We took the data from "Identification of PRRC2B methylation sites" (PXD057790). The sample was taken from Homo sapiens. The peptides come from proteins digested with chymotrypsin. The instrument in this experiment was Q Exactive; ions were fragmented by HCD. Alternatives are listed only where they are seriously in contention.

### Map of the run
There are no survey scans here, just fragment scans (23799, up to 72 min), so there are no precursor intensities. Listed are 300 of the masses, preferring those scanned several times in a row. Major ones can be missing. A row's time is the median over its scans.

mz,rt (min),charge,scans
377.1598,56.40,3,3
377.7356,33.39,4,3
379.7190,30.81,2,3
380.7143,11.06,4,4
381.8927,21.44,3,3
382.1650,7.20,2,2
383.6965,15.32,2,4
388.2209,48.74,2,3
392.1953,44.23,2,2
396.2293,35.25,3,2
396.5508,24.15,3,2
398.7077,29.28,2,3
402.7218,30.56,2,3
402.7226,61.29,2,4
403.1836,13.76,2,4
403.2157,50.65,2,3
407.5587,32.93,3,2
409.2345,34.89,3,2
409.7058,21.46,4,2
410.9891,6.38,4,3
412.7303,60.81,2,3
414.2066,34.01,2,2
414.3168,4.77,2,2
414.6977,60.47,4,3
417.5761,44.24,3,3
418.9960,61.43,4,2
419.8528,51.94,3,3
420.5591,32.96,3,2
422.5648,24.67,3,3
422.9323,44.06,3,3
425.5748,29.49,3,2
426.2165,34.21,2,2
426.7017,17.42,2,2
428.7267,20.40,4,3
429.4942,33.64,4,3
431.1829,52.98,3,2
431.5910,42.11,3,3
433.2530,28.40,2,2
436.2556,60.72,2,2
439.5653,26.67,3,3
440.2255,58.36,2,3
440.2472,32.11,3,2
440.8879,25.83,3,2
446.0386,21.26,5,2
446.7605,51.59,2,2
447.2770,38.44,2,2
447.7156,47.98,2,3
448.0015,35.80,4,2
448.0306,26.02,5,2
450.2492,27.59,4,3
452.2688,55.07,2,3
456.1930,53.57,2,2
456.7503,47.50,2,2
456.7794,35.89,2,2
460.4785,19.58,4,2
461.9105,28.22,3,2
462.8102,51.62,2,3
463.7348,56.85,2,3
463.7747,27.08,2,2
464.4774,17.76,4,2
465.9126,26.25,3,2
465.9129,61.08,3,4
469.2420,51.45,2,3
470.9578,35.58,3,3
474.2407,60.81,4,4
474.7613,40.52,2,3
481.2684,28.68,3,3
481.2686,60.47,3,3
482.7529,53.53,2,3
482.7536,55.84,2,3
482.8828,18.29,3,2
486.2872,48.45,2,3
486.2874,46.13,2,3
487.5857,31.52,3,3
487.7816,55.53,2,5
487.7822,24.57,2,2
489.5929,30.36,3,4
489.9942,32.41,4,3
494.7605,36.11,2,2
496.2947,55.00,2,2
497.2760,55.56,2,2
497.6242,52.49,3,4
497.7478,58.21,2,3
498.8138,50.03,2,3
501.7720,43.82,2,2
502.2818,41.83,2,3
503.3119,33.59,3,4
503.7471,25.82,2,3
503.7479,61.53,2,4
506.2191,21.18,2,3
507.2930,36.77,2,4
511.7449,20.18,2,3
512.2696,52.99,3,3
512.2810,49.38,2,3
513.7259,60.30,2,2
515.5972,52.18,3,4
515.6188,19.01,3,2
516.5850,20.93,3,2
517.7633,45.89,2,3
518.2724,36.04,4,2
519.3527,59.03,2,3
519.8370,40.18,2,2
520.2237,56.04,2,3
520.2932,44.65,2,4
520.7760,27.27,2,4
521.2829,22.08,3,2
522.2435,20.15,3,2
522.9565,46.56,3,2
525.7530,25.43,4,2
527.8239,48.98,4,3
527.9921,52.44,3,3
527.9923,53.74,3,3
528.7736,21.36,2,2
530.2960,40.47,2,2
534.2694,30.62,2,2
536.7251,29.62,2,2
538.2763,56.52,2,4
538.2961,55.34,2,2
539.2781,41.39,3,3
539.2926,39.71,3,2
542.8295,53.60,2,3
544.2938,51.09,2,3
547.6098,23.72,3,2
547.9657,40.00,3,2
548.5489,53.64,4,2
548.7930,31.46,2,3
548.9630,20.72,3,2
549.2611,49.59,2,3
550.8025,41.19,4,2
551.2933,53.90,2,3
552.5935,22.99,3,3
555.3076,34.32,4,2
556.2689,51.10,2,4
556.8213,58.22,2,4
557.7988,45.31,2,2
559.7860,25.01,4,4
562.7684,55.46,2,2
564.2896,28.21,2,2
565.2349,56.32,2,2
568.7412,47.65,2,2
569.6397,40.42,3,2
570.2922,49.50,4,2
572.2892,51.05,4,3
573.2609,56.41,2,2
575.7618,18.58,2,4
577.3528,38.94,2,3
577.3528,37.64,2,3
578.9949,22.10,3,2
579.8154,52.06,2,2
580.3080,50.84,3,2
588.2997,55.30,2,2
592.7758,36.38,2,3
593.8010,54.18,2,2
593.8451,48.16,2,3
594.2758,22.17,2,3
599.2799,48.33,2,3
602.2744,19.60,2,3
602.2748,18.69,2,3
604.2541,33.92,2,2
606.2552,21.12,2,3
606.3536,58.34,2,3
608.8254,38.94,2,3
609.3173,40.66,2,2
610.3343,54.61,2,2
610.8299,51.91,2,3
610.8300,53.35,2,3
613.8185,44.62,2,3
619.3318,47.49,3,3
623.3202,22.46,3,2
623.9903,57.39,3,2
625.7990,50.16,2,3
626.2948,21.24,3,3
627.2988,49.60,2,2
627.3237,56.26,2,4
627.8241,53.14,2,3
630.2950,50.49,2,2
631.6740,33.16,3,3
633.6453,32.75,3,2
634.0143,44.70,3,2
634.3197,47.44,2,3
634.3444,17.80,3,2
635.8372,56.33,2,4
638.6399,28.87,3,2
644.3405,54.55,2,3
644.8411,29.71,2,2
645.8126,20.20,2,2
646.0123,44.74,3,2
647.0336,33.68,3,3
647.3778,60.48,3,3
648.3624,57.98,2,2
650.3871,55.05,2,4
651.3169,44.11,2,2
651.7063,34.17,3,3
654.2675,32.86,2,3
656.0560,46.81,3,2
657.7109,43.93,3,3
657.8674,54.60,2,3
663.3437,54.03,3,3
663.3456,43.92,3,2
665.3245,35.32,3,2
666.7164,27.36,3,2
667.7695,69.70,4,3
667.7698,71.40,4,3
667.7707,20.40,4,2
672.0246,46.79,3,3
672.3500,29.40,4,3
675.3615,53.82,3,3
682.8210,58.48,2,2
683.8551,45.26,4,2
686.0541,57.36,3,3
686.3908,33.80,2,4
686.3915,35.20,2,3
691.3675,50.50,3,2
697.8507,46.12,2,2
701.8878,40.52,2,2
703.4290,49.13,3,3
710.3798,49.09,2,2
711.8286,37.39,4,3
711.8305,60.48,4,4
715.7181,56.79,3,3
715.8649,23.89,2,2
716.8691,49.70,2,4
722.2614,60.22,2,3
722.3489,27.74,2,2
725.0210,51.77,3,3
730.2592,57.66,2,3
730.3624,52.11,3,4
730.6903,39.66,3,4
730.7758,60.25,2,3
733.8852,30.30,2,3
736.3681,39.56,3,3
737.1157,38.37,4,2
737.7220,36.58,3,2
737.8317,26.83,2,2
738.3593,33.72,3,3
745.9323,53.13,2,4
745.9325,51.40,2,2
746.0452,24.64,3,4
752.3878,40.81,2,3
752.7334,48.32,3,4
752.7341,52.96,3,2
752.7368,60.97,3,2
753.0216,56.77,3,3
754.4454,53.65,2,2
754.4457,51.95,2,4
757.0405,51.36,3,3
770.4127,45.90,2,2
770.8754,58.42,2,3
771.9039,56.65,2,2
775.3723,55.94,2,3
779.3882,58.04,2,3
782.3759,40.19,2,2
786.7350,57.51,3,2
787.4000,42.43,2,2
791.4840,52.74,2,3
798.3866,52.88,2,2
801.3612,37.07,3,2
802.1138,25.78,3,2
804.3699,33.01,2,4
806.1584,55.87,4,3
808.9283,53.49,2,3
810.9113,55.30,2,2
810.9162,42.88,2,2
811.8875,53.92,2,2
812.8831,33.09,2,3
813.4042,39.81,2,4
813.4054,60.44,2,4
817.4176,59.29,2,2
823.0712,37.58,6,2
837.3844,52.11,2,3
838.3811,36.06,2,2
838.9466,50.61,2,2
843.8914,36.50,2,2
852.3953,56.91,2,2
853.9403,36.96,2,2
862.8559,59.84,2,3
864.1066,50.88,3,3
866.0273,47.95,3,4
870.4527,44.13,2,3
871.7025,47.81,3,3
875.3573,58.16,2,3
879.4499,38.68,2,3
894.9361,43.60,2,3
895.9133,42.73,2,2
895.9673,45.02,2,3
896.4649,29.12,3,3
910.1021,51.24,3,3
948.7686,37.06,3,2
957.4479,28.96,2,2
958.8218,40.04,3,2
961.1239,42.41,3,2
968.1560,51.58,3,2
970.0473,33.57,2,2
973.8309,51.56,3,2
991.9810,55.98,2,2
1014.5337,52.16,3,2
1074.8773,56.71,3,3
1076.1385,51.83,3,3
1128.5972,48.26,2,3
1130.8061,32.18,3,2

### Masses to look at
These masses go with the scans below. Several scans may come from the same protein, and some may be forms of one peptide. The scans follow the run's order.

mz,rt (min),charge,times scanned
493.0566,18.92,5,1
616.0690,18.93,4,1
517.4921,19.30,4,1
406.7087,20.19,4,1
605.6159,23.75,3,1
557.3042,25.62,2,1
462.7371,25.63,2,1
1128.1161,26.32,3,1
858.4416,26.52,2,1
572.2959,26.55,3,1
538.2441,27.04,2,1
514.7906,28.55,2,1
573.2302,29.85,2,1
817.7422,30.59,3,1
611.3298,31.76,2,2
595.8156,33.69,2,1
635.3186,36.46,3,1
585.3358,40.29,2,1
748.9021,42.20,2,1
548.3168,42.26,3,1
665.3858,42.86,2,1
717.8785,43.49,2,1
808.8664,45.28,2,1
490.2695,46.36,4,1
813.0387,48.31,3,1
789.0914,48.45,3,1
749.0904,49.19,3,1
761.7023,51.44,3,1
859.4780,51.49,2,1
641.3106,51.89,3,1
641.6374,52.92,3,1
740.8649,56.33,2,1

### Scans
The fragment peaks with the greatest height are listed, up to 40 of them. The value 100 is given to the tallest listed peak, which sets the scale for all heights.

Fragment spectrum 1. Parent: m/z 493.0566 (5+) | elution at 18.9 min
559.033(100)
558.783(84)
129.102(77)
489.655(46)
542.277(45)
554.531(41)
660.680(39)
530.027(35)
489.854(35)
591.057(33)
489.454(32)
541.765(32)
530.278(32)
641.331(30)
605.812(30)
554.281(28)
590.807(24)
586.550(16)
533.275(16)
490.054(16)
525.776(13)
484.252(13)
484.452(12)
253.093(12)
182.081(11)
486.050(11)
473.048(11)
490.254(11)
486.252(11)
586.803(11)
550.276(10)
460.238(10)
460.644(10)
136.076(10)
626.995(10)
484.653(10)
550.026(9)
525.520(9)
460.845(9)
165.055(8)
Matches:
- TKDHTVRSTGPAKSRDGERTVY, 0.90
Source protein: Transcription intermediary factor 1-beta (TRIM28, Q13263)
Ions assigned: 136.076 [Y immonium] | 182.081 [y1] | 460.238 [y12+++] | 489.454 [precursor-H2O^5] | 489.655 [precursor-NH3^5] | 489.854 [precursor-NH3^5 isotope] | 490.054 [precursor-NH3^5 2nd isotope] | 490.254 [precursor-NH3^5 3rd isotope] | 533.275 [b10-H2O++] | 541.765 [y9++] | 542.277 [b10++] | 590.807 [b11++] | 605.812 [y10++] | 626.995 [y17+++] | 641.331 [y11++] | 660.680 [y18+++]

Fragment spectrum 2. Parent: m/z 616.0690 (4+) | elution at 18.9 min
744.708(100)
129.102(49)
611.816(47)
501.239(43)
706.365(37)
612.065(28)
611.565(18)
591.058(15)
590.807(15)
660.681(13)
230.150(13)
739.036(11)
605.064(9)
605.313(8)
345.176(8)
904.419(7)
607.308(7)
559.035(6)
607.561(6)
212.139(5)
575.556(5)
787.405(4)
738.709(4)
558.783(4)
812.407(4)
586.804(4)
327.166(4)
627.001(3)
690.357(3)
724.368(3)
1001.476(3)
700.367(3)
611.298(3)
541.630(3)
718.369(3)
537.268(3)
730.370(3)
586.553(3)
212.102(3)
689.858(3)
The same neutral mass as scan 1, in a different charge state and at about the same time. Shared peaks include scan 1's b11++, y17+++ and y18+++.
Matches:
- TKDHTVRSTGPAKSRDGERTVY, 0.99
Source protein: Transcription intermediary factor 1-beta (TRIM28, Q13263)
Ions assigned: 212.139 [b2-H2O] | 230.150 [b2] | 327.166 [b3-H2O] | 345.176 [b3] | 541.630 [b15+++] | 558.783 [y20++++] | 559.035 [y20++++ isotope] | 590.807 [b11++] | 611.565 [precursor-H2O++++] | 611.816 [precursor-NH3++++] | 612.065 [precursor-NH3++++ isotope] | 627.001 [y17+++] | 660.681 [y18+++] | 689.858 [y12++] | 690.357 [y12++ isotope] | 706.365 [y19+++] | 718.369 [y13++] | 724.368 [y6] | 744.708 [y20+++] | 787.405 [y21+++] | 812.407 [y15++]

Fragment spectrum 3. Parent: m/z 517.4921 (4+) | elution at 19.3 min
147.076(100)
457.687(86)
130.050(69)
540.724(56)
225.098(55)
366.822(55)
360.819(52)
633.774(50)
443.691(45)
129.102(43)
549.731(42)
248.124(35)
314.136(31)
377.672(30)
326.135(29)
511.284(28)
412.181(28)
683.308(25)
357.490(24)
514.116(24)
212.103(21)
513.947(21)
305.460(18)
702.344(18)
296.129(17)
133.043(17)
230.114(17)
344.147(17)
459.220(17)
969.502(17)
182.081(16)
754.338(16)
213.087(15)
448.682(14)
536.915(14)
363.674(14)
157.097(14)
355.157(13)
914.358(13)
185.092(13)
Matches:
- HSHPGTHC[Carbamidomethyl]PSPAVKDPNTQ, 0.99
Source protein: GTPase Era, mitochondrial (ERAL1, O75616)
Ions assigned: 130.050 [y1-NH3] | 133.043 [C(cam) immonium] | 147.076 [y1] | 157.097 [internal-PS-CO] | 185.092 [internal-PS] | 212.103 [internal-PN] | 213.087 [internal-DP] | 225.098 [b2] | 230.114 [y2-H2O] | 248.124 [y2] | 305.460 [b8+++] | 344.147 [b3-H2O] | 366.822 [b10+++] | 377.672 [b7++] | 448.682 [b8-H2O++] | 457.687 [b8++] | 459.220 [y4] | 511.284 [internal-PAVKD] | 536.915 [b15+++] | 540.724 [b10-H2O++] | 549.731 [b10++] | 633.774 [b12++] | 683.308 [b13++] | 702.344 [y6] | 754.338 [b7] | 969.502 [y9]

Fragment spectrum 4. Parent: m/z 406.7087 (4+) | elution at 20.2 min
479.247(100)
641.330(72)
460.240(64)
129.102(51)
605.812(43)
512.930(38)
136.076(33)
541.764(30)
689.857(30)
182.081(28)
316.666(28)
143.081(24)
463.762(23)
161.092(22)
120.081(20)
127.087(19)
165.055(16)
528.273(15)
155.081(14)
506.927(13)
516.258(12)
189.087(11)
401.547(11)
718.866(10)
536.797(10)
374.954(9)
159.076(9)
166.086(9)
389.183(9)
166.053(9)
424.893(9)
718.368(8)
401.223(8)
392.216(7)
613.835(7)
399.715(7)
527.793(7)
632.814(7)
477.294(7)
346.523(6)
Compared with scan 1, the neutral mass is about 837.44 Da lighter. Shared peaks include scan 1's y1, y9++, y10++, y11++ and y12+++.
Matches:
- STGPAKSRDGERTVY, 0.99
Source protein: Transcription intermediary factor 1-beta (TRIM28, Q13263)
Ions assigned: 127.087 [internal-GP-CO] | 136.076 [Y immonium] | 155.081 [internal-GP] | 159.076 [internal-TG] | 161.092 [a2] | 182.081 [y1] | 189.087 [b2] | 460.240 [y12+++] | 512.930 [y14+++] | 541.764 [y9++] | 605.812 [y10++] | 632.814 [y11-NH3++] | 641.330 [y11++] | 689.857 [y12++] | 718.368 [y13++] | 718.866 [y13++ isotope]

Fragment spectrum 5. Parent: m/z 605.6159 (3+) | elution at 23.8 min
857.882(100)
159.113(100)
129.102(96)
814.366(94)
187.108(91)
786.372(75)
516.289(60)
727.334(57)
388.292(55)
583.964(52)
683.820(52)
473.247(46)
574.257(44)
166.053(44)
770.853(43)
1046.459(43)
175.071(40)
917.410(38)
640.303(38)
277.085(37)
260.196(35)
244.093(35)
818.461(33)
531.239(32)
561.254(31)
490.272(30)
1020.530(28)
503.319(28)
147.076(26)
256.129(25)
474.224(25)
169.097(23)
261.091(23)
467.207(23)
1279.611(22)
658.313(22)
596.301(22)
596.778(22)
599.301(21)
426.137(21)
Matches:
- VSSSSSGSDSDSEVDKKL isolated at M+1, 0.99
Source protein: Activated RNA polymerase II transcriptional coactivator p15 (SUB1, P53999)
Ions assigned: 147.076 [internal-SS-CO] | 159.113 [a2] | 169.097 [b2-H2O] | 175.071 [internal-SS] | 187.108 [b2] | 256.129 [b3-H2O] | 260.196 [y2] | 388.292 [y3] | 503.319 [y4] | 640.303 [y12++] | 683.820 [y13++] | 727.334 [y14++] | 770.853 [y15++] | 814.366 [y16++] | 818.461 [y7] | 857.882 [y17++] | 1020.530 [y9] | 1279.611 [y12]

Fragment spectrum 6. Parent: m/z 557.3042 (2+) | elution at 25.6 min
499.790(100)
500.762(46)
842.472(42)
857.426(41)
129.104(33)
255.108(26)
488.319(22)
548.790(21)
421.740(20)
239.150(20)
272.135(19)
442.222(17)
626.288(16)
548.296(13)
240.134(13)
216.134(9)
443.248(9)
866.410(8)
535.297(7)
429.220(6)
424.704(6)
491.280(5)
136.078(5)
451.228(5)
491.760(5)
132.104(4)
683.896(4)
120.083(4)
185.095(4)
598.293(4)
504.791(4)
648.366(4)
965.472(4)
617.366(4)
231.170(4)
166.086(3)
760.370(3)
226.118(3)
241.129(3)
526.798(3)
Matches:
- DRPQETRVL, 0.99
Source protein: RCC1-like G exchanging factor-like protein (RCC1L, Q96I51)
Ions assigned: 132.104 [y1] | 226.118 [internal-PQ] | 231.170 [y2] | 255.108 [b2-NH3] | 272.135 [b2] | 421.740 [y7++] | 442.222 [b7++] | 488.319 [y4] | 491.280 [y8-NH3++] | 491.760 [b8++] | 499.790 [y8++] | 548.296 [precursor-H2O++] | 548.790 [precursor-NH3++] | 598.293 [a5] | 617.366 [y5] | 626.288 [b5] | 842.472 [y7] | 866.410 [b7-NH3] | 965.472 [b8-NH3]

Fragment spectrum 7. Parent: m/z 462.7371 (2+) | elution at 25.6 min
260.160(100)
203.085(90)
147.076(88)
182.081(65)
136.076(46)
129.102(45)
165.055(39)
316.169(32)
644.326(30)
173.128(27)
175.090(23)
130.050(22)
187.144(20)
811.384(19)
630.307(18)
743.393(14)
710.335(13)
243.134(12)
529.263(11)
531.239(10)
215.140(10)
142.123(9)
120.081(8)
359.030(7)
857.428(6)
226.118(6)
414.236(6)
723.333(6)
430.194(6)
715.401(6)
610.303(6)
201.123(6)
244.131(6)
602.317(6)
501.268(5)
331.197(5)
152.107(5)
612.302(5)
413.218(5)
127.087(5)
Matches:
- LTDKGEVY, 0.90
Source protein: RCC1-like G exchanging factor-like protein (RCC1L, Q96I51)
Ions assigned: 136.076 [Y immonium] | 182.081 [y1] | 187.144 [a2] | 215.140 [b2] | 414.236 [internal-KGEV] | 430.194 [internal-DKGE] | 644.326 [b6] | 710.335 [y6] | 715.401 [a7] | 743.393 [b7] | 811.384 [y7]

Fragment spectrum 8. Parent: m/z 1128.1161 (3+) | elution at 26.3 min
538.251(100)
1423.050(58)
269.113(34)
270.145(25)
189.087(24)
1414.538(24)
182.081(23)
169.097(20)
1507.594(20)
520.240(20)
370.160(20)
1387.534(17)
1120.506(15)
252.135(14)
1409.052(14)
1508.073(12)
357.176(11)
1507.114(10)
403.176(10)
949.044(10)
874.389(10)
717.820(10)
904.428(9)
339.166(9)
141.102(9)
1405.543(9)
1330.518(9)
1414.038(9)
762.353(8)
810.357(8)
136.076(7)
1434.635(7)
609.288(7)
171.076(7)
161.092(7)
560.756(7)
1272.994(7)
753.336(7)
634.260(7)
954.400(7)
Matches:
- MRDSGSKAATDAQDANQC[Carbamidomethyl]C[Carbamidomethyl]TSC[Carbamidomethyl]EDNAPATSY, 0.98
Source protein: Transcription intermediary factor 1-beta (TRIM28, Q13263)
Ions assigned: 136.076 [Y immonium] | 141.102 [internal-AP-CO] | 161.092 [internal-TS-CO] | 169.097 [internal-AP] | 171.076 [internal-TS-H2O] | 182.081 [y1] | 189.087 [internal-TS] | 252.135 [internal-PAT-H2O] | 269.113 [y2] | 270.145 [internal-PAT] | 357.176 [internal-PATS] | 370.160 [y3] | 403.176 [b3] | 520.240 [y5-H2O] | 538.251 [y5] | 560.756 [b11++] | 609.288 [y6] | 634.260 [b6] | 717.820 [b14++] | 753.336 [b15++] | 762.353 [b7] | 810.357 [b16++] | 874.389 [b17++] | 904.428 [b9] | 954.400 [b18++] | 1120.506 [b11] | 1272.994 [b23++] | 1330.518 [b24++] | 1387.534 [b25++] | 1414.038 [b26-H2O++] | 1414.538 [b26-NH3++] | 1423.050 [b26++] | 1434.635 [b14]

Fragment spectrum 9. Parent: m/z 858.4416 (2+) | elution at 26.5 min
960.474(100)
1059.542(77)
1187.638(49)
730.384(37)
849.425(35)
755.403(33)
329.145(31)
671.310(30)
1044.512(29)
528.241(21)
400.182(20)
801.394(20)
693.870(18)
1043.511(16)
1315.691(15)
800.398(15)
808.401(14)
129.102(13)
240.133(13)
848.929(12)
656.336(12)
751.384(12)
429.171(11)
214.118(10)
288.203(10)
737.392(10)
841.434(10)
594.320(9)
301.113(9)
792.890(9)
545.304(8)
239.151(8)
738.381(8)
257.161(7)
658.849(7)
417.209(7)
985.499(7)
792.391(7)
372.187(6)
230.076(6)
Matches:
- VNDAQKVTEGQQERL isolated at M+1, 0.99
Source protein: Transcription intermediary factor 1-beta (TRIM28, Q13263)
Ions assigned: 214.118 [b2] | 230.076 [internal-ND] | 257.161 [internal-QK] | 288.203 [y2] | 301.113 [internal-NDA] | 329.145 [b3] | 372.187 [a4] | 400.182 [b4] | 429.171 [internal-NDAQ] | 528.241 [b5] | 545.304 [y4] | 594.320 [y10++] | 656.336 [b6] | 693.870 [y12++] | 730.384 [y6] | 737.392 [b7-H2O] | 738.381 [b7-NH3] | 751.384 [y13++] | 755.403 [b7] | 792.391 [b14++] | 792.890 [b14++ isotope] | 808.401 [y14++] | 848.929 [precursor-H2O++] | 849.425 [precursor-NH3++] | 960.474 [y8] | 985.499 [b9] | 1059.542 [y9] | 1187.638 [y10] | 1315.691 [y11]

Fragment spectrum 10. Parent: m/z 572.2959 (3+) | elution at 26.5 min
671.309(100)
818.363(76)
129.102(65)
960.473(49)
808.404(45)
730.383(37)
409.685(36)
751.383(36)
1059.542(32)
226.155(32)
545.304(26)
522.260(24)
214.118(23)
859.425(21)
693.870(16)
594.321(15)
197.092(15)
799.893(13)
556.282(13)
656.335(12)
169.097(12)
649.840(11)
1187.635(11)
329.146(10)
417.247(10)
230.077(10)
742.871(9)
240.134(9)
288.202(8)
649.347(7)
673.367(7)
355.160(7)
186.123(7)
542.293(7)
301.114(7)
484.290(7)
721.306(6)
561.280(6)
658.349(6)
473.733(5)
Matches:
- VNDAQKVTEGQQERL, 0.99
Source protein: Transcription intermediary factor 1-beta (TRIM28, Q13263)
Ions assigned: 186.123 [a2] | 197.092 [b2-NH3] | 214.118 [b2] | 230.077 [internal-ND] | 288.202 [y2] | 301.114 [internal-NDA] | 329.146 [b3] | 417.247 [y3] | 545.304 [y4] | 594.321 [y10++] | 649.347 [y11-H2O++] | 649.840 [y11-NH3++] | 656.335 [b6] | 658.349 [y11++] | 673.367 [y5] | 693.870 [y12++] | 730.383 [y6] | 742.871 [y13-NH3++] | 751.383 [y13++] | 799.893 [y14-NH3++] | 808.404 [y14++] | 859.425 [y7] | 960.473 [y8] | 1059.542 [y9] | 1187.635 [y10]

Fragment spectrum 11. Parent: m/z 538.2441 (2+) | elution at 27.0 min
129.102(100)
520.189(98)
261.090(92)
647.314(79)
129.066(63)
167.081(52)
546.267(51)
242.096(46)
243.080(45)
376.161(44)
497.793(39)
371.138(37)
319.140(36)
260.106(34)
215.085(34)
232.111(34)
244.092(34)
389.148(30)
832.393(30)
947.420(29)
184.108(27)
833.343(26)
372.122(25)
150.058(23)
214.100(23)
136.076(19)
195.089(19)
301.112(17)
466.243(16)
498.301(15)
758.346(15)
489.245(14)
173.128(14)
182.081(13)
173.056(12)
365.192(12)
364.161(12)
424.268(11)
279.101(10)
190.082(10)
Matches:
- GADGQTGLGHY, 0.99
Source protein: RCC1-like G exchanging factor-like protein (RCC1L, Q96I51)
Ions assigned: 129.066 [b2] | 136.076 [Y immonium] | 182.081 [y1] | 244.092 [b3] | 301.112 [b4] | 319.140 [y2] | 365.192 [internal-GLGH] | 376.161 [y3] | 489.245 [y4] | 546.267 [y5] | 647.314 [y6] | 758.346 [y7-NH3] | 832.393 [y8] | 947.420 [y9]

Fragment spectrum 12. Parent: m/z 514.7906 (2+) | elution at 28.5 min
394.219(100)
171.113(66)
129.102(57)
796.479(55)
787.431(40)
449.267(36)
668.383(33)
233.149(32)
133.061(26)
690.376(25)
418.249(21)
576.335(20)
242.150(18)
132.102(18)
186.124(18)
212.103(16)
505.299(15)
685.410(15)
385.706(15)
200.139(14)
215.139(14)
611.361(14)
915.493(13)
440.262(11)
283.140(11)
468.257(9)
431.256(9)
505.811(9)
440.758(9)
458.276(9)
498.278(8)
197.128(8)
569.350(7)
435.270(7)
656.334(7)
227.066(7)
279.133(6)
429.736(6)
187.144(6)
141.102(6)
Matches:
- LGAPNAGKSTL, 0.99
Source protein: GTPase Era, mitochondrial (ERAL1, O75616)
Ions assigned: 132.102 [y1] | 171.113 [b2] | 186.124 [internal-GK] | 212.103 [internal-PN] | 215.139 [y2-H2O] | 233.149 [y2] | 242.150 [b3] | 283.140 [internal-APN] | 385.706 [y8-NH3++] | 394.219 [y8++] | 429.736 [y9++] | 468.257 [internal-PNAGK] | 505.299 [y5] | 576.335 [y6] | 690.376 [y7] | 787.431 [y8] | 915.493 [y10]
Likely co-fragmented peptide: NIRNIGKTL [z=2] - 498.278 [b4] | 611.361 [b5] | 668.383 [b6] | 796.479 [b7]

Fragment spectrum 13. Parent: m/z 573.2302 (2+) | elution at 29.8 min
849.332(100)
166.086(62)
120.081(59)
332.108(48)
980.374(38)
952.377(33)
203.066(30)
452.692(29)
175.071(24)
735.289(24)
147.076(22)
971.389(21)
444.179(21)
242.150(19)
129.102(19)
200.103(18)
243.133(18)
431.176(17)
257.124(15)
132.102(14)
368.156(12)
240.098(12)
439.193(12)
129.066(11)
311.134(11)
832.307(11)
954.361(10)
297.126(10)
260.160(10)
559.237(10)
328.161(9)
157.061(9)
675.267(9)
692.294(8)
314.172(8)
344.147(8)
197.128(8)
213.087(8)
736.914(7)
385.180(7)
Matches:
- SSSSRDDNMF, 0.90
Source protein: Activated RNA polymerase II transcriptional coactivator p15 (SUB1, P53999)
Ions assigned: 120.081 [F immonium] | 147.076 [a2] | 157.061 [b2-H2O] | 166.086 [y1] | 175.071 [b2] | 297.126 [y2] | 735.289 [b7] | 832.307 [b8-NH3] | 849.332 [b8] | 952.377 [a9] | 954.361 [y8-NH3] | 971.389 [y8] | 980.374 [b9]

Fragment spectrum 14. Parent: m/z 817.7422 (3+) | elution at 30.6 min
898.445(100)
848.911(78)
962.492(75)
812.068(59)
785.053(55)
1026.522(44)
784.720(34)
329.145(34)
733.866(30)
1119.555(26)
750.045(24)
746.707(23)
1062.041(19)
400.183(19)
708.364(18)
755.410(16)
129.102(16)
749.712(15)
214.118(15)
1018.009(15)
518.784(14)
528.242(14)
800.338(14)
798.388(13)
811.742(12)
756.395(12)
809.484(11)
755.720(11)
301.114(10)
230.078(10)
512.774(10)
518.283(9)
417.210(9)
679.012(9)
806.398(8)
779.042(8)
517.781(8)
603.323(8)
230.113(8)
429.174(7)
Compared with scan 10, the neutral mass is about 736.34 Da heavier. The peaks in common include scan 10's b2 and b3. Moved by the same mass, divided by the ion's charge: that scan's y10++ to 962.492 (y15++ here), y11++ to 1026.522 (y16++ here), y12++ to 1062.041 (y17++ here), y13++ to 1119.555 (y18++ here).
Matches:
- VNDAQKVTEGQQERLERQHW, 0.90
Source protein: Transcription intermediary factor 1-beta (TRIM28, Q13263)
Ions assigned: 214.118 [b2] | 230.078 [internal-ND] | 301.114 [internal-NDA] | 329.145 [b3] | 400.183 [b4] | 429.174 [internal-NDAQ] | 512.774 [y7++] | 528.242 [b5] | 708.364 [y17+++] | 733.866 [y11++] | 746.707 [y18+++] | 755.410 [b7] | 784.720 [y19+++] | 785.053 [y19+++ isotope] | 798.388 [y12++] | 811.742 [precursor-H2O+++] | 812.068 [precursor-NH3+++] | 848.911 [y13++] | 898.445 [y14++] | 962.492 [y15++] | 1018.009 [y16-NH3++] | 1026.522 [y16++] | 1062.041 [y17++] | 1119.555 [y18++]

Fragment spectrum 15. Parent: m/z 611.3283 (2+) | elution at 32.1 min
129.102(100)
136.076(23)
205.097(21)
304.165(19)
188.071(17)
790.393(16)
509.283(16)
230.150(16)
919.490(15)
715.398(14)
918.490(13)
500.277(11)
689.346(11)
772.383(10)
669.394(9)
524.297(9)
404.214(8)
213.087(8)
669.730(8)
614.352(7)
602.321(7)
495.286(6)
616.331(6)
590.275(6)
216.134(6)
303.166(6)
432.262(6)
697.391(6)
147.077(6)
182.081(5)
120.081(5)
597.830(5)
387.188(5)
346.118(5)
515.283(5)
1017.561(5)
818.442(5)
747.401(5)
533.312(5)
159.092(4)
Matches:
- SSKTADVTKVW, 0.99
Source protein: RCC1-like G exchanging factor-like protein (RCC1L, Q96I51)
Ions assigned: 147.077 [a2] | 159.092 [W immonium] | 205.097 [y1] | 216.134 [internal-SK] | 230.150 [internal-KT] | 303.166 [b3] | 304.165 [y2] | 387.188 [b4-NH3] | 404.214 [b4] | 432.262 [y3] | 500.277 [b10-H2O++] | 509.283 [b10++] | 524.297 [y9++] | 533.312 [y4] | 590.275 [b6] | 602.321 [precursor-H2O++] | 689.346 [b7] | 747.401 [y6] | 772.383 [b8-H2O] | 790.393 [b8] | 818.442 [y7] | 918.490 [b9] | 919.490 [y8] | 1017.561 [b10]

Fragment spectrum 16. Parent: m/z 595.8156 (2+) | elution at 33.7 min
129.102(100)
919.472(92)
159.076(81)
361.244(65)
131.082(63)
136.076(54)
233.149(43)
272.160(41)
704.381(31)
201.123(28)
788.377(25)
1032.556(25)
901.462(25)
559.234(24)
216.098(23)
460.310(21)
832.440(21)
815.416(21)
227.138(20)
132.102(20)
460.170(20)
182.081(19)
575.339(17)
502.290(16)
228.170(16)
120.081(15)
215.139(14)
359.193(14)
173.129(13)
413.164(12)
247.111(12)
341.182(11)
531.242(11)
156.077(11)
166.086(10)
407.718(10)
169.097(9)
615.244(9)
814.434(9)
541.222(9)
Matches:
- SALSQEDVKTL, 0.99
Source protein: GTPase Era, mitochondrial (ERAL1, O75616)
Ions assigned: 131.082 [a2] | 132.102 [y1] | 159.076 [b2] | 173.129 [internal-LS-CO] | 201.123 [internal-LS] | 215.139 [y2-H2O] | 216.098 [internal-SQ] | 228.170 [internal-VK] | 233.149 [y2] | 272.160 [b3] | 341.182 [b4-H2O] | 359.193 [b4] | 361.244 [y3] | 407.718 [y7-H2O++] | 460.170 [internal-SQED] | 460.310 [y4] | 575.339 [y5] | 704.381 [y6] | 814.434 [y7-H2O] | 815.416 [y7-NH3] | 832.440 [y7] | 901.462 [y8-H2O] | 919.472 [y8] | 1032.556 [y9]

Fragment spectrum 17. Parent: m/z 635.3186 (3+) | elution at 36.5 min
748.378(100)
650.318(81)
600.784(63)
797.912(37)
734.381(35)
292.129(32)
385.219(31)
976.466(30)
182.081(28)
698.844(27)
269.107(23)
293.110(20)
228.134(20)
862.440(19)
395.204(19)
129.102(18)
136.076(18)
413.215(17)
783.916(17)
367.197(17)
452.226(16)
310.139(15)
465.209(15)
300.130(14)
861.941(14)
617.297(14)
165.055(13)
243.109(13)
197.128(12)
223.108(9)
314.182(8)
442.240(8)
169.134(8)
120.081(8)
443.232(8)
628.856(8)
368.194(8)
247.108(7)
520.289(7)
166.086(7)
Matches:
- SRREAAEAEAEVPVVQY, 0.90
Source protein: RCC1-like G exchanging factor-like protein (RCC1L, Q96I51)
Ions assigned: 136.076 [Y immonium] | 169.134 [internal-VP-CO] | 182.081 [y1] | 197.128 [internal-VP] | 228.134 [internal-VQ] | 292.129 [y2-H2O] | 293.110 [y2-NH3] | 310.139 [y2] | 600.784 [b11++] | 650.318 [b12++] | 698.844 [b13++] | 748.378 [b14++] | 797.912 [b15++] | 861.941 [b16++] | 862.440 [b16++ isotope]

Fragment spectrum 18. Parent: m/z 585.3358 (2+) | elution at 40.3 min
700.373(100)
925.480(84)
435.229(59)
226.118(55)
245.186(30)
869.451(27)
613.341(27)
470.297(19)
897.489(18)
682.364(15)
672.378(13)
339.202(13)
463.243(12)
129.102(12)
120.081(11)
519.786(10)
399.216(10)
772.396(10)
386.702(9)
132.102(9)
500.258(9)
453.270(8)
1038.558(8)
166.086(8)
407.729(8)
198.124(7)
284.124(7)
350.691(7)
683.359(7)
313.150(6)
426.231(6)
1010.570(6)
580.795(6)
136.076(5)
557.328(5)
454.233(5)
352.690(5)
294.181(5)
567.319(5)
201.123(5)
Matches:
- TRNQLSPQLL, 0.99
Source protein: GTPase Era, mitochondrial (ERAL1, O75616)
Ions assigned: 132.102 [y1] | 198.124 [internal-PQ-CO] | 201.123 [internal-LS] | 226.118 [internal-PQ] | 245.186 [y2] | 313.150 [internal-SPQ] | 339.202 [internal-PQL] | 350.691 [b6++] | 399.216 [b7++] | 426.231 [internal-QLSP] | 453.270 [y4-NH3] | 463.243 [b8++] | 470.297 [y4] | 500.258 [b4] | 519.786 [b9++] | 557.328 [y5] | 613.341 [b5] | 672.378 [a6] | 682.364 [b6-H2O] | 700.373 [b6] | 897.489 [a8] | 925.480 [b8] | 1010.570 [a9] | 1038.558 [b9]

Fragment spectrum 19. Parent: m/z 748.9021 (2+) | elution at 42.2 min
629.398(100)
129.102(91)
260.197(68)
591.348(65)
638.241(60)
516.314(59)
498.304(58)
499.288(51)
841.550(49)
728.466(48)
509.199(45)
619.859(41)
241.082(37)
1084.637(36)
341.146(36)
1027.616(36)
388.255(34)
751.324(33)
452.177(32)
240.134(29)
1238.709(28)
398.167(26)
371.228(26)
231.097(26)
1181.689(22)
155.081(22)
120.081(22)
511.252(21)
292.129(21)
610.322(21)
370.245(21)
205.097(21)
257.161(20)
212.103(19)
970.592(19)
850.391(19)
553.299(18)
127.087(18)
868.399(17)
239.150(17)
Matches:
- EEGPGGELVIQQKL, 0.99
Source protein: GTPase Era, mitochondrial (ERAL1, O75616)
Ions assigned: 127.087 [internal-GP-CO] | 155.081 [internal-GP] | 212.103 [internal-GPG] | 231.097 [a2] | 241.082 [b2-H2O] | 257.161 [internal-QK] | 260.197 [y2] | 341.146 [internal-EGPG] | 370.245 [y3-H2O] | 371.228 [y3-NH3] | 388.255 [y3] | 452.177 [b5-H2O] | 498.304 [y4-H2O] | 499.288 [y4-NH3] | 509.199 [b6-H2O] | 516.314 [y4] | 553.299 [internal-PGGELV] | 591.348 [y11++] | 619.859 [y12++] | 629.398 [y5] | 638.241 [b7-H2O] | 728.466 [y6] | 751.324 [b8-H2O] | 841.550 [y7] | 850.391 [b9-H2O] | 868.399 [b9] | 970.592 [y8] | 1027.616 [y9] | 1084.637 [y10] | 1181.689 [y11] | 1238.709 [y12]

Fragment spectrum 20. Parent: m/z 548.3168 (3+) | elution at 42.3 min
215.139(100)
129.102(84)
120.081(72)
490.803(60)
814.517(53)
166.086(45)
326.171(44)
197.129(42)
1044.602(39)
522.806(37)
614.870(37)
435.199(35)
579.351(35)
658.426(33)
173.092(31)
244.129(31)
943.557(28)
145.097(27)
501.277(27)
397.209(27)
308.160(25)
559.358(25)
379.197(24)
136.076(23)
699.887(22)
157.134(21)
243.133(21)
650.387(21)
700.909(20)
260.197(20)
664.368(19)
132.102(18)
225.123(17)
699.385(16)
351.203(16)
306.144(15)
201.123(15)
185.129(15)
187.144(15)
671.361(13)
Matches:
- ELTAALTEGVVNGKKL, 0.99
Source protein: GTPase Era, mitochondrial (ERAL1, O75616)
Ions assigned: 132.102 [y1] | 145.097 [internal-TA-CO] | 157.134 [internal-AL-CO] | 173.092 [internal-TA] | 185.129 [internal-AL] | 215.139 [a2] | 225.123 [b2-H2O] | 243.133 [b2] | 244.129 [internal-TAA] | 260.197 [y2] | 326.171 [b3-H2O] | 397.209 [b4-H2O] | 522.806 [y10++] | 559.358 [y5] | 579.351 [y11++] | 614.870 [y12++] | 650.387 [y13++] | 658.426 [y6] | 700.909 [y14++] | 814.517 [y8] | 943.557 [y9] | 1044.602 [y10]

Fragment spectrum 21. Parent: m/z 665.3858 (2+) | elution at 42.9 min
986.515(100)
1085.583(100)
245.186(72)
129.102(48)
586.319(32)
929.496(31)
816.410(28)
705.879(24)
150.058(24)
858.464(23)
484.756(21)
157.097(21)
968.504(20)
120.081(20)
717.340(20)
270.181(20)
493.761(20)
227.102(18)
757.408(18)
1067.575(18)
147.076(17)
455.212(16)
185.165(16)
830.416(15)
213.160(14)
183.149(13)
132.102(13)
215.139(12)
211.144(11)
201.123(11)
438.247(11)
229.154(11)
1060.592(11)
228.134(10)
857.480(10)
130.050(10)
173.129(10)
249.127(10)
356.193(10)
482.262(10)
Matches:
- GVITEKETQVIL, 0.99
Source protein: GTPase Era, mitochondrial (ERAL1, O75616)
Ions assigned: 129.102 [a2] | 132.102 [y1] | 157.097 [b2] | 185.165 [internal-VI-CO] | 213.160 [internal-VI] | 215.139 [internal-IT] | 228.134 [internal-QV] | 245.186 [y2] | 270.181 [b3] | 482.262 [b5-H2O] | 484.756 [b9-H2O++] | 493.761 [b9++] | 757.408 [b7] | 858.464 [b8] | 968.504 [b9-H2O] | 986.515 [b9] | 1060.592 [y9] | 1067.575 [b10-H2O] | 1085.583 [b10]

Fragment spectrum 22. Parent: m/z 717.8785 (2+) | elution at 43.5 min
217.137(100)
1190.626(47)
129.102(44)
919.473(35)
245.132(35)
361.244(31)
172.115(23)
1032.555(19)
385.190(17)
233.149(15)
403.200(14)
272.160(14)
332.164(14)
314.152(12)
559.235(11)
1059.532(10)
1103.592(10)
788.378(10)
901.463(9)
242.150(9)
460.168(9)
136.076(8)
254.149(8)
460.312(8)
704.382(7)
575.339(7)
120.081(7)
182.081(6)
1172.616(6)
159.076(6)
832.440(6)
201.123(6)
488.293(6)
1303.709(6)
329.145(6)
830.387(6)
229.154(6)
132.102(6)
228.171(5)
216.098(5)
Compared with scan 16, this peptide measures about 244.13 Da heavier. Recurring here: scan 16's y2, y3, y4, y5, y6, y7, y8 and y9. Moved by the same mass: scan 16's b2 to 403.200 (b4 here).
Matches:
- MLSALSQEDVKTL, 0.99
Source protein: GTPase Era, mitochondrial (ERAL1, O75616)
Ions assigned: 132.102 [y1] | 159.076 [internal-SA] | 201.123 [internal-LS] | 216.098 [internal-SQ] | 217.137 [a2] | 228.171 [internal-VK] | 233.149 [y2] | 245.132 [b2] | 254.149 [internal-LSA-H2O] | 272.160 [internal-LSA] | 314.152 [b3-H2O] | 332.164 [b3] | 361.244 [y3] | 385.190 [b4-H2O] | 403.200 [b4] | 460.168 [internal-SQED] | 460.312 [y4] | 575.339 [y5] | 704.382 [y6] | 832.440 [y7] | 901.463 [y8-H2O] | 919.473 [y8] | 1032.555 [y9] | 1103.592 [y10] | 1172.616 [y11-H2O] | 1190.626 [y11] | 1303.709 [y12]

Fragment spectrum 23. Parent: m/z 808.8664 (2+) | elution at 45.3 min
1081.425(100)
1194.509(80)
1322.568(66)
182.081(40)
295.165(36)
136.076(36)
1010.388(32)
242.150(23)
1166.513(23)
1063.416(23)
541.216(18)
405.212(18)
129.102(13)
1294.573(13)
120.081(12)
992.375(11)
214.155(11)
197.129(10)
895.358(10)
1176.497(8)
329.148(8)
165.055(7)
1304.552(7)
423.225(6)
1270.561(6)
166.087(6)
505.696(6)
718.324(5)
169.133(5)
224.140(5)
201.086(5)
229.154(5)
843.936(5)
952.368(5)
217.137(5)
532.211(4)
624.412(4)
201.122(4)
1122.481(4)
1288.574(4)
Matches:
- EAMERYDDAIQLY, 0.99
Source protein: ER membrane protein complex subunit 2 (EMC2, Q15006)
Ions assigned: 136.076 [Y immonium] | 182.081 [y1] | 201.086 [b2] | 214.155 [internal-IQ-CO] | 242.150 [internal-IQ] | 295.165 [y2] | 405.212 [y3-H2O] | 423.225 [y3] | 505.696 [b8++] | 532.211 [b9-H2O++] | 541.216 [b9++] | 718.324 [b12++] | 895.358 [b7] | 992.375 [b8-H2O] | 1010.388 [b8] | 1063.416 [b9-H2O] | 1081.425 [b9] | 1166.513 [a10] | 1176.497 [b10-H2O] | 1194.509 [b10] | 1294.573 [a11] | 1304.552 [b11-H2O] | 1322.568 [b11]

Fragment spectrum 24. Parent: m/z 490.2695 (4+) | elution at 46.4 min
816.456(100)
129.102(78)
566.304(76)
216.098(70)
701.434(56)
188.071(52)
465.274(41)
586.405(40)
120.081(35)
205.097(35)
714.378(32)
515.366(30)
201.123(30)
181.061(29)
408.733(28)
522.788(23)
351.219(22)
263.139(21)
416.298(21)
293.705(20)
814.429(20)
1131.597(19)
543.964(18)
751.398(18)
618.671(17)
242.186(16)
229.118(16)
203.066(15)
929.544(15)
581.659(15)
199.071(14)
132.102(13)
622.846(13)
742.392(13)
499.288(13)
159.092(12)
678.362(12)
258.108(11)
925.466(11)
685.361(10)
Matches:
- SQLKEQISDIDDAVRKL, 0.99
Source protein: Activated RNA polymerase II transcriptional coactivator p15 (SUB1, P53999)
Ions assigned: 132.102 [y1] | 199.071 [b2-NH3] | 201.123 [internal-IS] | 203.066 [internal-SD] | 216.098 [b2] | 229.118 [internal-DI] | 242.186 [y2-H2O] | 258.108 [internal-EQ] | 293.705 [y5++] | 351.219 [y6++] | 408.733 [y7++] | 416.298 [y3] | 465.274 [y8++] | 499.288 [internal-QLKE] | 515.366 [y4] | 522.788 [y9++] | 543.964 [y14+++] | 566.304 [y10++] | 581.659 [y15+++] | 586.405 [y5] | 622.846 [y11++] | 678.362 [y12-NH3++] | 701.434 [y6] | 714.378 [b6] | 742.392 [y13-H2O++] | 751.398 [y13++] | 816.456 [y7] | 929.544 [y8] | 1131.597 [y10]

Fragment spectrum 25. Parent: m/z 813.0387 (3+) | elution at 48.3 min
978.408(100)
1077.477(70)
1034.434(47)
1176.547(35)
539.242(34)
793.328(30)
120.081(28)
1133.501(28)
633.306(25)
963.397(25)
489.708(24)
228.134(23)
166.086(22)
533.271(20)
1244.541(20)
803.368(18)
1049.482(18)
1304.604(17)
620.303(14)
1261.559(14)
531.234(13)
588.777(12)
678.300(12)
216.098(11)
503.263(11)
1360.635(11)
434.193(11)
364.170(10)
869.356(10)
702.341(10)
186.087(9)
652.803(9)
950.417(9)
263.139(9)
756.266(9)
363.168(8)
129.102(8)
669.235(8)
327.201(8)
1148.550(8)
Matches:
- RMQDFDGQVVQVAC[Carbamidomethyl]GQDHSLF, 0.99
Source protein: RCC1-like G exchanging factor-like protein (RCC1L, Q96I51)
Ions assigned: 120.081 [F immonium] | 166.086 [y1] | 186.087 [internal-GQ] | 228.134 [internal-QV] | 327.201 [internal-QVV] | 489.708 [b8++] | 503.263 [y4] | 531.234 [b4] | 539.242 [b9++] | 588.777 [b10++] | 652.803 [b11++] | 678.300 [b5] | 702.341 [b12++] | 793.328 [b6] | 803.368 [y7] | 950.417 [a8] | 963.397 [y8] | 978.408 [b8] | 1034.434 [y9] | 1049.482 [a9] | 1077.477 [b9] | 1133.501 [y10] | 1148.550 [a10] | 1176.547 [b10] | 1244.541 [y11-NH3] | 1261.559 [y11] | 1304.604 [b11] | 1360.635 [y12]

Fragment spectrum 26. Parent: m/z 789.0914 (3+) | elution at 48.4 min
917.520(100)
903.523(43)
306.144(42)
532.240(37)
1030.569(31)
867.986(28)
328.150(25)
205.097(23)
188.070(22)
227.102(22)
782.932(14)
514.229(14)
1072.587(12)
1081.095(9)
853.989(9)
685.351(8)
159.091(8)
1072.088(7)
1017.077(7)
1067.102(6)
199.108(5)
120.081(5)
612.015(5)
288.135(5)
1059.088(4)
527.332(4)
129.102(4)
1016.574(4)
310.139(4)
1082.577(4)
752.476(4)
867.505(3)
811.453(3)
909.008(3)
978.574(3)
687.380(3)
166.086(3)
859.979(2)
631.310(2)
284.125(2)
Matches: no reliable match

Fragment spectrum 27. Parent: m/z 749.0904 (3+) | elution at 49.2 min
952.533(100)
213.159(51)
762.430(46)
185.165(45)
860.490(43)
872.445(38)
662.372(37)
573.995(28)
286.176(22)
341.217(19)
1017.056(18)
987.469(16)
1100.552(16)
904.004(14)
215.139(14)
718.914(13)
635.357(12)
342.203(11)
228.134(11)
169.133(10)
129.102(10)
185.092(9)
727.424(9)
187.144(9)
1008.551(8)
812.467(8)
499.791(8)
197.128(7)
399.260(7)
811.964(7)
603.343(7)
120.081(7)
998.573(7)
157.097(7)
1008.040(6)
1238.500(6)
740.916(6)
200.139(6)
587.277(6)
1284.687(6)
Matches:
- VLEPSPVSLPLDRPQETRVL, 0.99
Source protein: RCC1-like G exchanging factor-like protein (RCC1L, Q96I51)
Ions assigned: 157.097 [internal-PS-CO] | 169.133 [internal-PV-CO] | 185.092 [internal-PS] | 185.165 [a2] | 197.128 [internal-PV] | 213.159 [b2] | 342.203 [b3] | 499.791 [y8++] | 635.357 [y17+++] | 662.372 [y11++] | 718.914 [y12++] | 762.430 [y13++] | 811.964 [y14++] | 812.467 [y14++ isotope] | 860.490 [y15++] | 904.004 [y16++] | 952.533 [y17++] | 998.573 [y8] | 1008.040 [b18++] | 1017.056 [y18++]

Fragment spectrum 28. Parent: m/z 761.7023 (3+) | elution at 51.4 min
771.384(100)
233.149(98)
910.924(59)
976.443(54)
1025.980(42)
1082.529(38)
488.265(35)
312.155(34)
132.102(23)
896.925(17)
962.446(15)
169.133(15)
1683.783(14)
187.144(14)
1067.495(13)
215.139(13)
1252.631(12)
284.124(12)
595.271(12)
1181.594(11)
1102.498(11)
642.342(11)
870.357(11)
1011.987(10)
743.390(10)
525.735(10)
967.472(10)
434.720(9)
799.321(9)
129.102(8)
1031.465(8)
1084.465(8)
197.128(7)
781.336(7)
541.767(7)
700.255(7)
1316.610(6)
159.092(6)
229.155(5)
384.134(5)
Matches:
- RVTMPGEPVDVAC[Carbamidomethyl]GVDHMVTL, 0.99
Source protein: RCC1-like G exchanging factor-like protein (RCC1L, Q96I51)
Ions assigned: 132.102 [y1] | 169.133 [internal-PV-CO] | 197.128 [internal-PV] | 215.139 [y2-H2O] | 233.149 [y2] | 284.124 [internal-PGE] | 312.155 [internal-PVD] | 384.134 [internal-DHM] | 434.720 [b8++] | 488.265 [b4] | 541.767 [b10++] | 595.271 [internal-PGEPVD] | 642.342 [b6] | 743.390 [a7] | 771.384 [b7] | 910.924 [b17++] | 976.443 [b18++] | 1025.980 [b19++] | 1031.465 [y9] | 1067.495 [b20-H2O++] | 1082.529 [b10] | 1102.498 [y10] | 1181.594 [b11] | 1252.631 [b12] | 1683.783 [b16]

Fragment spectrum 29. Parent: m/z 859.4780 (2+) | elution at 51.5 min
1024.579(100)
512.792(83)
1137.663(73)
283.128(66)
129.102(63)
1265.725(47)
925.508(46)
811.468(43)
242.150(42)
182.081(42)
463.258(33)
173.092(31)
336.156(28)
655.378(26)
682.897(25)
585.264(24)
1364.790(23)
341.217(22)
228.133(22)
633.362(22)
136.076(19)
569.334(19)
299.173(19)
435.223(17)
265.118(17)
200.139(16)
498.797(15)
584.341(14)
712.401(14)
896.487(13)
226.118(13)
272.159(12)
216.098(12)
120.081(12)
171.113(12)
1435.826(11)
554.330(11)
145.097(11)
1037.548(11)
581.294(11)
Matches:
- KLGGDLAGVNVIQVATY, 0.99
Source protein: RCC1-like G exchanging factor-like protein (RCC1L, Q96I51)
Ions assigned: 136.076 [Y immonium] | 145.097 [internal-AT-CO] | 171.113 [internal-LG] | 173.092 [internal-AT] | 182.081 [y1] | 200.139 [internal-QV-CO] | 228.133 [internal-QV] | 242.150 [internal-IQ] | 265.118 [y2-H2O] | 272.159 [internal-VAT] | 283.128 [y2] | 299.173 [internal-QVA] | 336.156 [y3-H2O] | 341.217 [internal-VIQ] | 435.223 [y4-H2O] | 463.258 [b10++] | 512.792 [b11++] | 569.334 [b12++] | 581.294 [y5] | 584.341 [b6] | 633.362 [b13++] | 655.378 [b7] | 682.897 [b14++] | 712.401 [b8] | 811.468 [b9] | 925.508 [b10] | 1024.579 [b11] | 1137.663 [b12] | 1265.725 [b13] | 1364.790 [b14] | 1435.826 [b15]

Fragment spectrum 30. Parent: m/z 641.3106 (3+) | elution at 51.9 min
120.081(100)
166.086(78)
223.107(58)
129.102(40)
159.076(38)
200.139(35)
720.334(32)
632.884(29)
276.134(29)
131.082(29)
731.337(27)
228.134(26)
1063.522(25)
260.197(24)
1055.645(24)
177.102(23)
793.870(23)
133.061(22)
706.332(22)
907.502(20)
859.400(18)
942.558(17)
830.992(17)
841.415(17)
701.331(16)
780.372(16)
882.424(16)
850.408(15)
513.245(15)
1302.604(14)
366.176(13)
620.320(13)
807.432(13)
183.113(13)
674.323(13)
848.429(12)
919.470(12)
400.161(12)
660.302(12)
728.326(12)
Matches:
- ASASRSNGQGSALDHFLGF, 0.99
Source protein: GTPase Era, mitochondrial (ERAL1, O75616)
Ions assigned: 120.081 [F immonium] | 131.082 [a2] | 159.076 [b2] | 166.086 [y1] | 223.107 [y2] | 366.176 [b8++] | 400.161 [internal-DHF] | 513.245 [internal-LDHF] | 620.320 [y5] | 674.323 [b7] | 720.334 [b15++] | 731.337 [b8] | 793.870 [b16++] | 848.429 [y7] | 850.408 [b17++] | 859.400 [b9] | 882.424 [y17++] | 919.470 [y8] | 1063.522 [y10] | 1302.604 [b14]

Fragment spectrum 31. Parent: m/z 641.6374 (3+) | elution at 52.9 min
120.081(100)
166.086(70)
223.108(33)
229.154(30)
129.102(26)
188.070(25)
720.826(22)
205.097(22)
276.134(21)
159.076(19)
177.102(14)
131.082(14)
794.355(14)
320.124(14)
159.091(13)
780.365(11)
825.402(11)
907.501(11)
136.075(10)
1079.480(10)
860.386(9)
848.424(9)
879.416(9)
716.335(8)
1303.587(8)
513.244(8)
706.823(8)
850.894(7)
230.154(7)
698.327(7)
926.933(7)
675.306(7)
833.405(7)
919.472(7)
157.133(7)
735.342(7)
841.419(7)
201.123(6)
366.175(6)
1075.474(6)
Compared with scan 30, this peptide measures about 0.98 Da heavier. The peaks in common include that scan's b2, y1, y2, y7 and y8. Shifted by that mass, divided by the ion's charge: that scan's b7 to 675.306, b9 to 860.386, b14 to 1303.587, b15++ to 720.826, b16++ to 794.355.
Matches:
- ASASRSN[Deamidated]GQGSALDHFLGF, 0.95
Source protein: GTPase Era, mitochondrial (ERAL1, O75616)
Ions assigned: 120.081 [F immonium] | 131.082 [a2] | 159.076 [b2] | 166.086 [y1] | 205.097 [y2-H2O] | 223.108 [y2] | 366.175 [internal-LDH] | 513.244 [internal-LDHF] | 675.306 [b7] | 720.826 [b15++] | 735.342 [y6] | 794.355 [b16++] | 848.424 [y7] | 850.894 [b17++] | 860.386 [b9] | 879.416 [b18++] | 919.472 [y8] | 1075.474 [b12] | 1303.587 [b14]

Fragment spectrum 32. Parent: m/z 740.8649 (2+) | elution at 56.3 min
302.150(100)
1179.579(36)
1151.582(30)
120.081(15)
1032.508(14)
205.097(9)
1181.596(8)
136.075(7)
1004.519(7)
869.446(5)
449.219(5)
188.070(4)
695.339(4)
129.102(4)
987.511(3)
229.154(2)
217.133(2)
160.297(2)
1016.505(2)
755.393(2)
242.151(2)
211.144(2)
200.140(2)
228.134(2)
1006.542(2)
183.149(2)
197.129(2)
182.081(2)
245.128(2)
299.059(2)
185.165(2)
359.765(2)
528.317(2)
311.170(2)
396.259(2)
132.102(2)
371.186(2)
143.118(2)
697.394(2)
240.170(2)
Matches:
- GIGRLEDQYFPW, 0.90
Source protein: RCC1-like G exchanging factor-like protein (RCC1L, Q96I51)
Ions assigned: 120.081 [F immonium] | 136.075 [Y immonium] | 143.118 [a2] | 200.140 [a3] | 205.097 [y1] | 217.133 [internal-FP-CO] | 228.134 [b3] | 245.128 [internal-FP] | 302.150 [y2] | 449.219 [y3] | 869.446 [b8] | 1004.519 [a9] | 1032.508 [b9] | 1151.582 [a10] | 1179.579 [b10]

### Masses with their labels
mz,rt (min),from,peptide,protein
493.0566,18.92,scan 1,TKDHTVRSTGPAKSRDGERTVY,TRIM28
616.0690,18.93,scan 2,TKDHTVRSTGPAKSRDGERTVY,TRIM28
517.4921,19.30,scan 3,HSHPGTHC[Carbamidomethyl]PSPAVKDPNTQ,ERAL1
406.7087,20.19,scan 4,STGPAKSRDGERTVY,TRIM28
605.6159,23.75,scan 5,VSSSSSGSDSDSEVDKKL isolated at M+1,SUB1
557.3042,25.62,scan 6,DRPQETRVL,RCC1L
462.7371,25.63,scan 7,LTDKGEVY,RCC1L
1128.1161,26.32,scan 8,MRDSGSKAATDAQDANQC[Carbamidomethyl]C[Carbamidomethyl]TSC[Carbamidomethyl]EDNAPATSY,TRIM28
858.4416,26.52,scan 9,VNDAQKVTEGQQERL isolated at M+1,TRIM28
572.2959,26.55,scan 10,VNDAQKVTEGQQERL,TRIM28
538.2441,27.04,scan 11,GADGQTGLGHY,RCC1L
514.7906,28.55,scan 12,LGAPNAGKSTL,ERAL1
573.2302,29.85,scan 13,SSSSRDDNMF,SUB1
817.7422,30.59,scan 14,VNDAQKVTEGQQERLERQHW,TRIM28
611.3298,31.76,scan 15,SSKTADVTKVW,RCC1L
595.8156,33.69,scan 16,SALSQEDVKTL,ERAL1
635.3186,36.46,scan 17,SRREAAEAEAEVPVVQY,RCC1L
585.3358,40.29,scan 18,TRNQLSPQLL,ERAL1
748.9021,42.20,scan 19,EEGPGGELVIQQKL,ERAL1
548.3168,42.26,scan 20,ELTAALTEGVVNGKKL,ERAL1
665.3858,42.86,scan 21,GVITEKETQVIL,ERAL1
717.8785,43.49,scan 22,MLSALSQEDVKTL,ERAL1
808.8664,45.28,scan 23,EAMERYDDAIQLY,EMC2
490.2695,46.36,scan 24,SQLKEQISDIDDAVRKL,SUB1
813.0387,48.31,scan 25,RMQDFDGQVVQVAC[Carbamidomethyl]GQDHSLF,RCC1L
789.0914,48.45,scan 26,unknown,-
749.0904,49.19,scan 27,VLEPSPVSLPLDRPQETRVL,RCC1L
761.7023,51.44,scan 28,RVTMPGEPVDVAC[Carbamidomethyl]GVDHMVTL,RCC1L
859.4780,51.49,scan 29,KLGGDLAGVNVIQVATY,RCC1L
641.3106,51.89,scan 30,ASASRSNGQGSALDHFLGF,ERAL1
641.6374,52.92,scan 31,ASASRSN[Deamidated]GQGSALDHFLGF,ERAL1
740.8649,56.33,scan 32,GIGRLEDQYFPW,RCC1L

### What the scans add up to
- Scans 1, 2, 4, 8, 9, 10 and 14: 5 peptides of Transcription intermediary factor 1-beta (TRIM28, Q13263). These scans cover residues 135-165, 187-208 and 314-333 of its 835 residues.
- Scans 3, 12, 16, 18, 19, 20, 21, 22, 30 and 31: 9 peptides of GTPase Era, mitochondrial (ERAL1, O75616). These scans cover residues 58-76, 119-129, 154-165, 211-220, 249-264, 271-289, 307-319 and 376-389 of its 437 residues.
- Scans 5, 13 and 24: 3 peptides of Activated RNA polymerase II transcriptional coactivator p15 (SUB1, P53999). These scans cover residues 8-25, 55-64 and 111-127 of its 127 residues.
- Scans 6, 7, 11, 15, 17, 25, 27, 28, 29 and 32: 10 peptides of RCC1-like G exchanging factor-like protein (RCC1L, Q96I51). These scans cover residues 34-50, 122-132, 158-177, 224-252, 257-267, 275-291 and 427-459 of its 464 residues.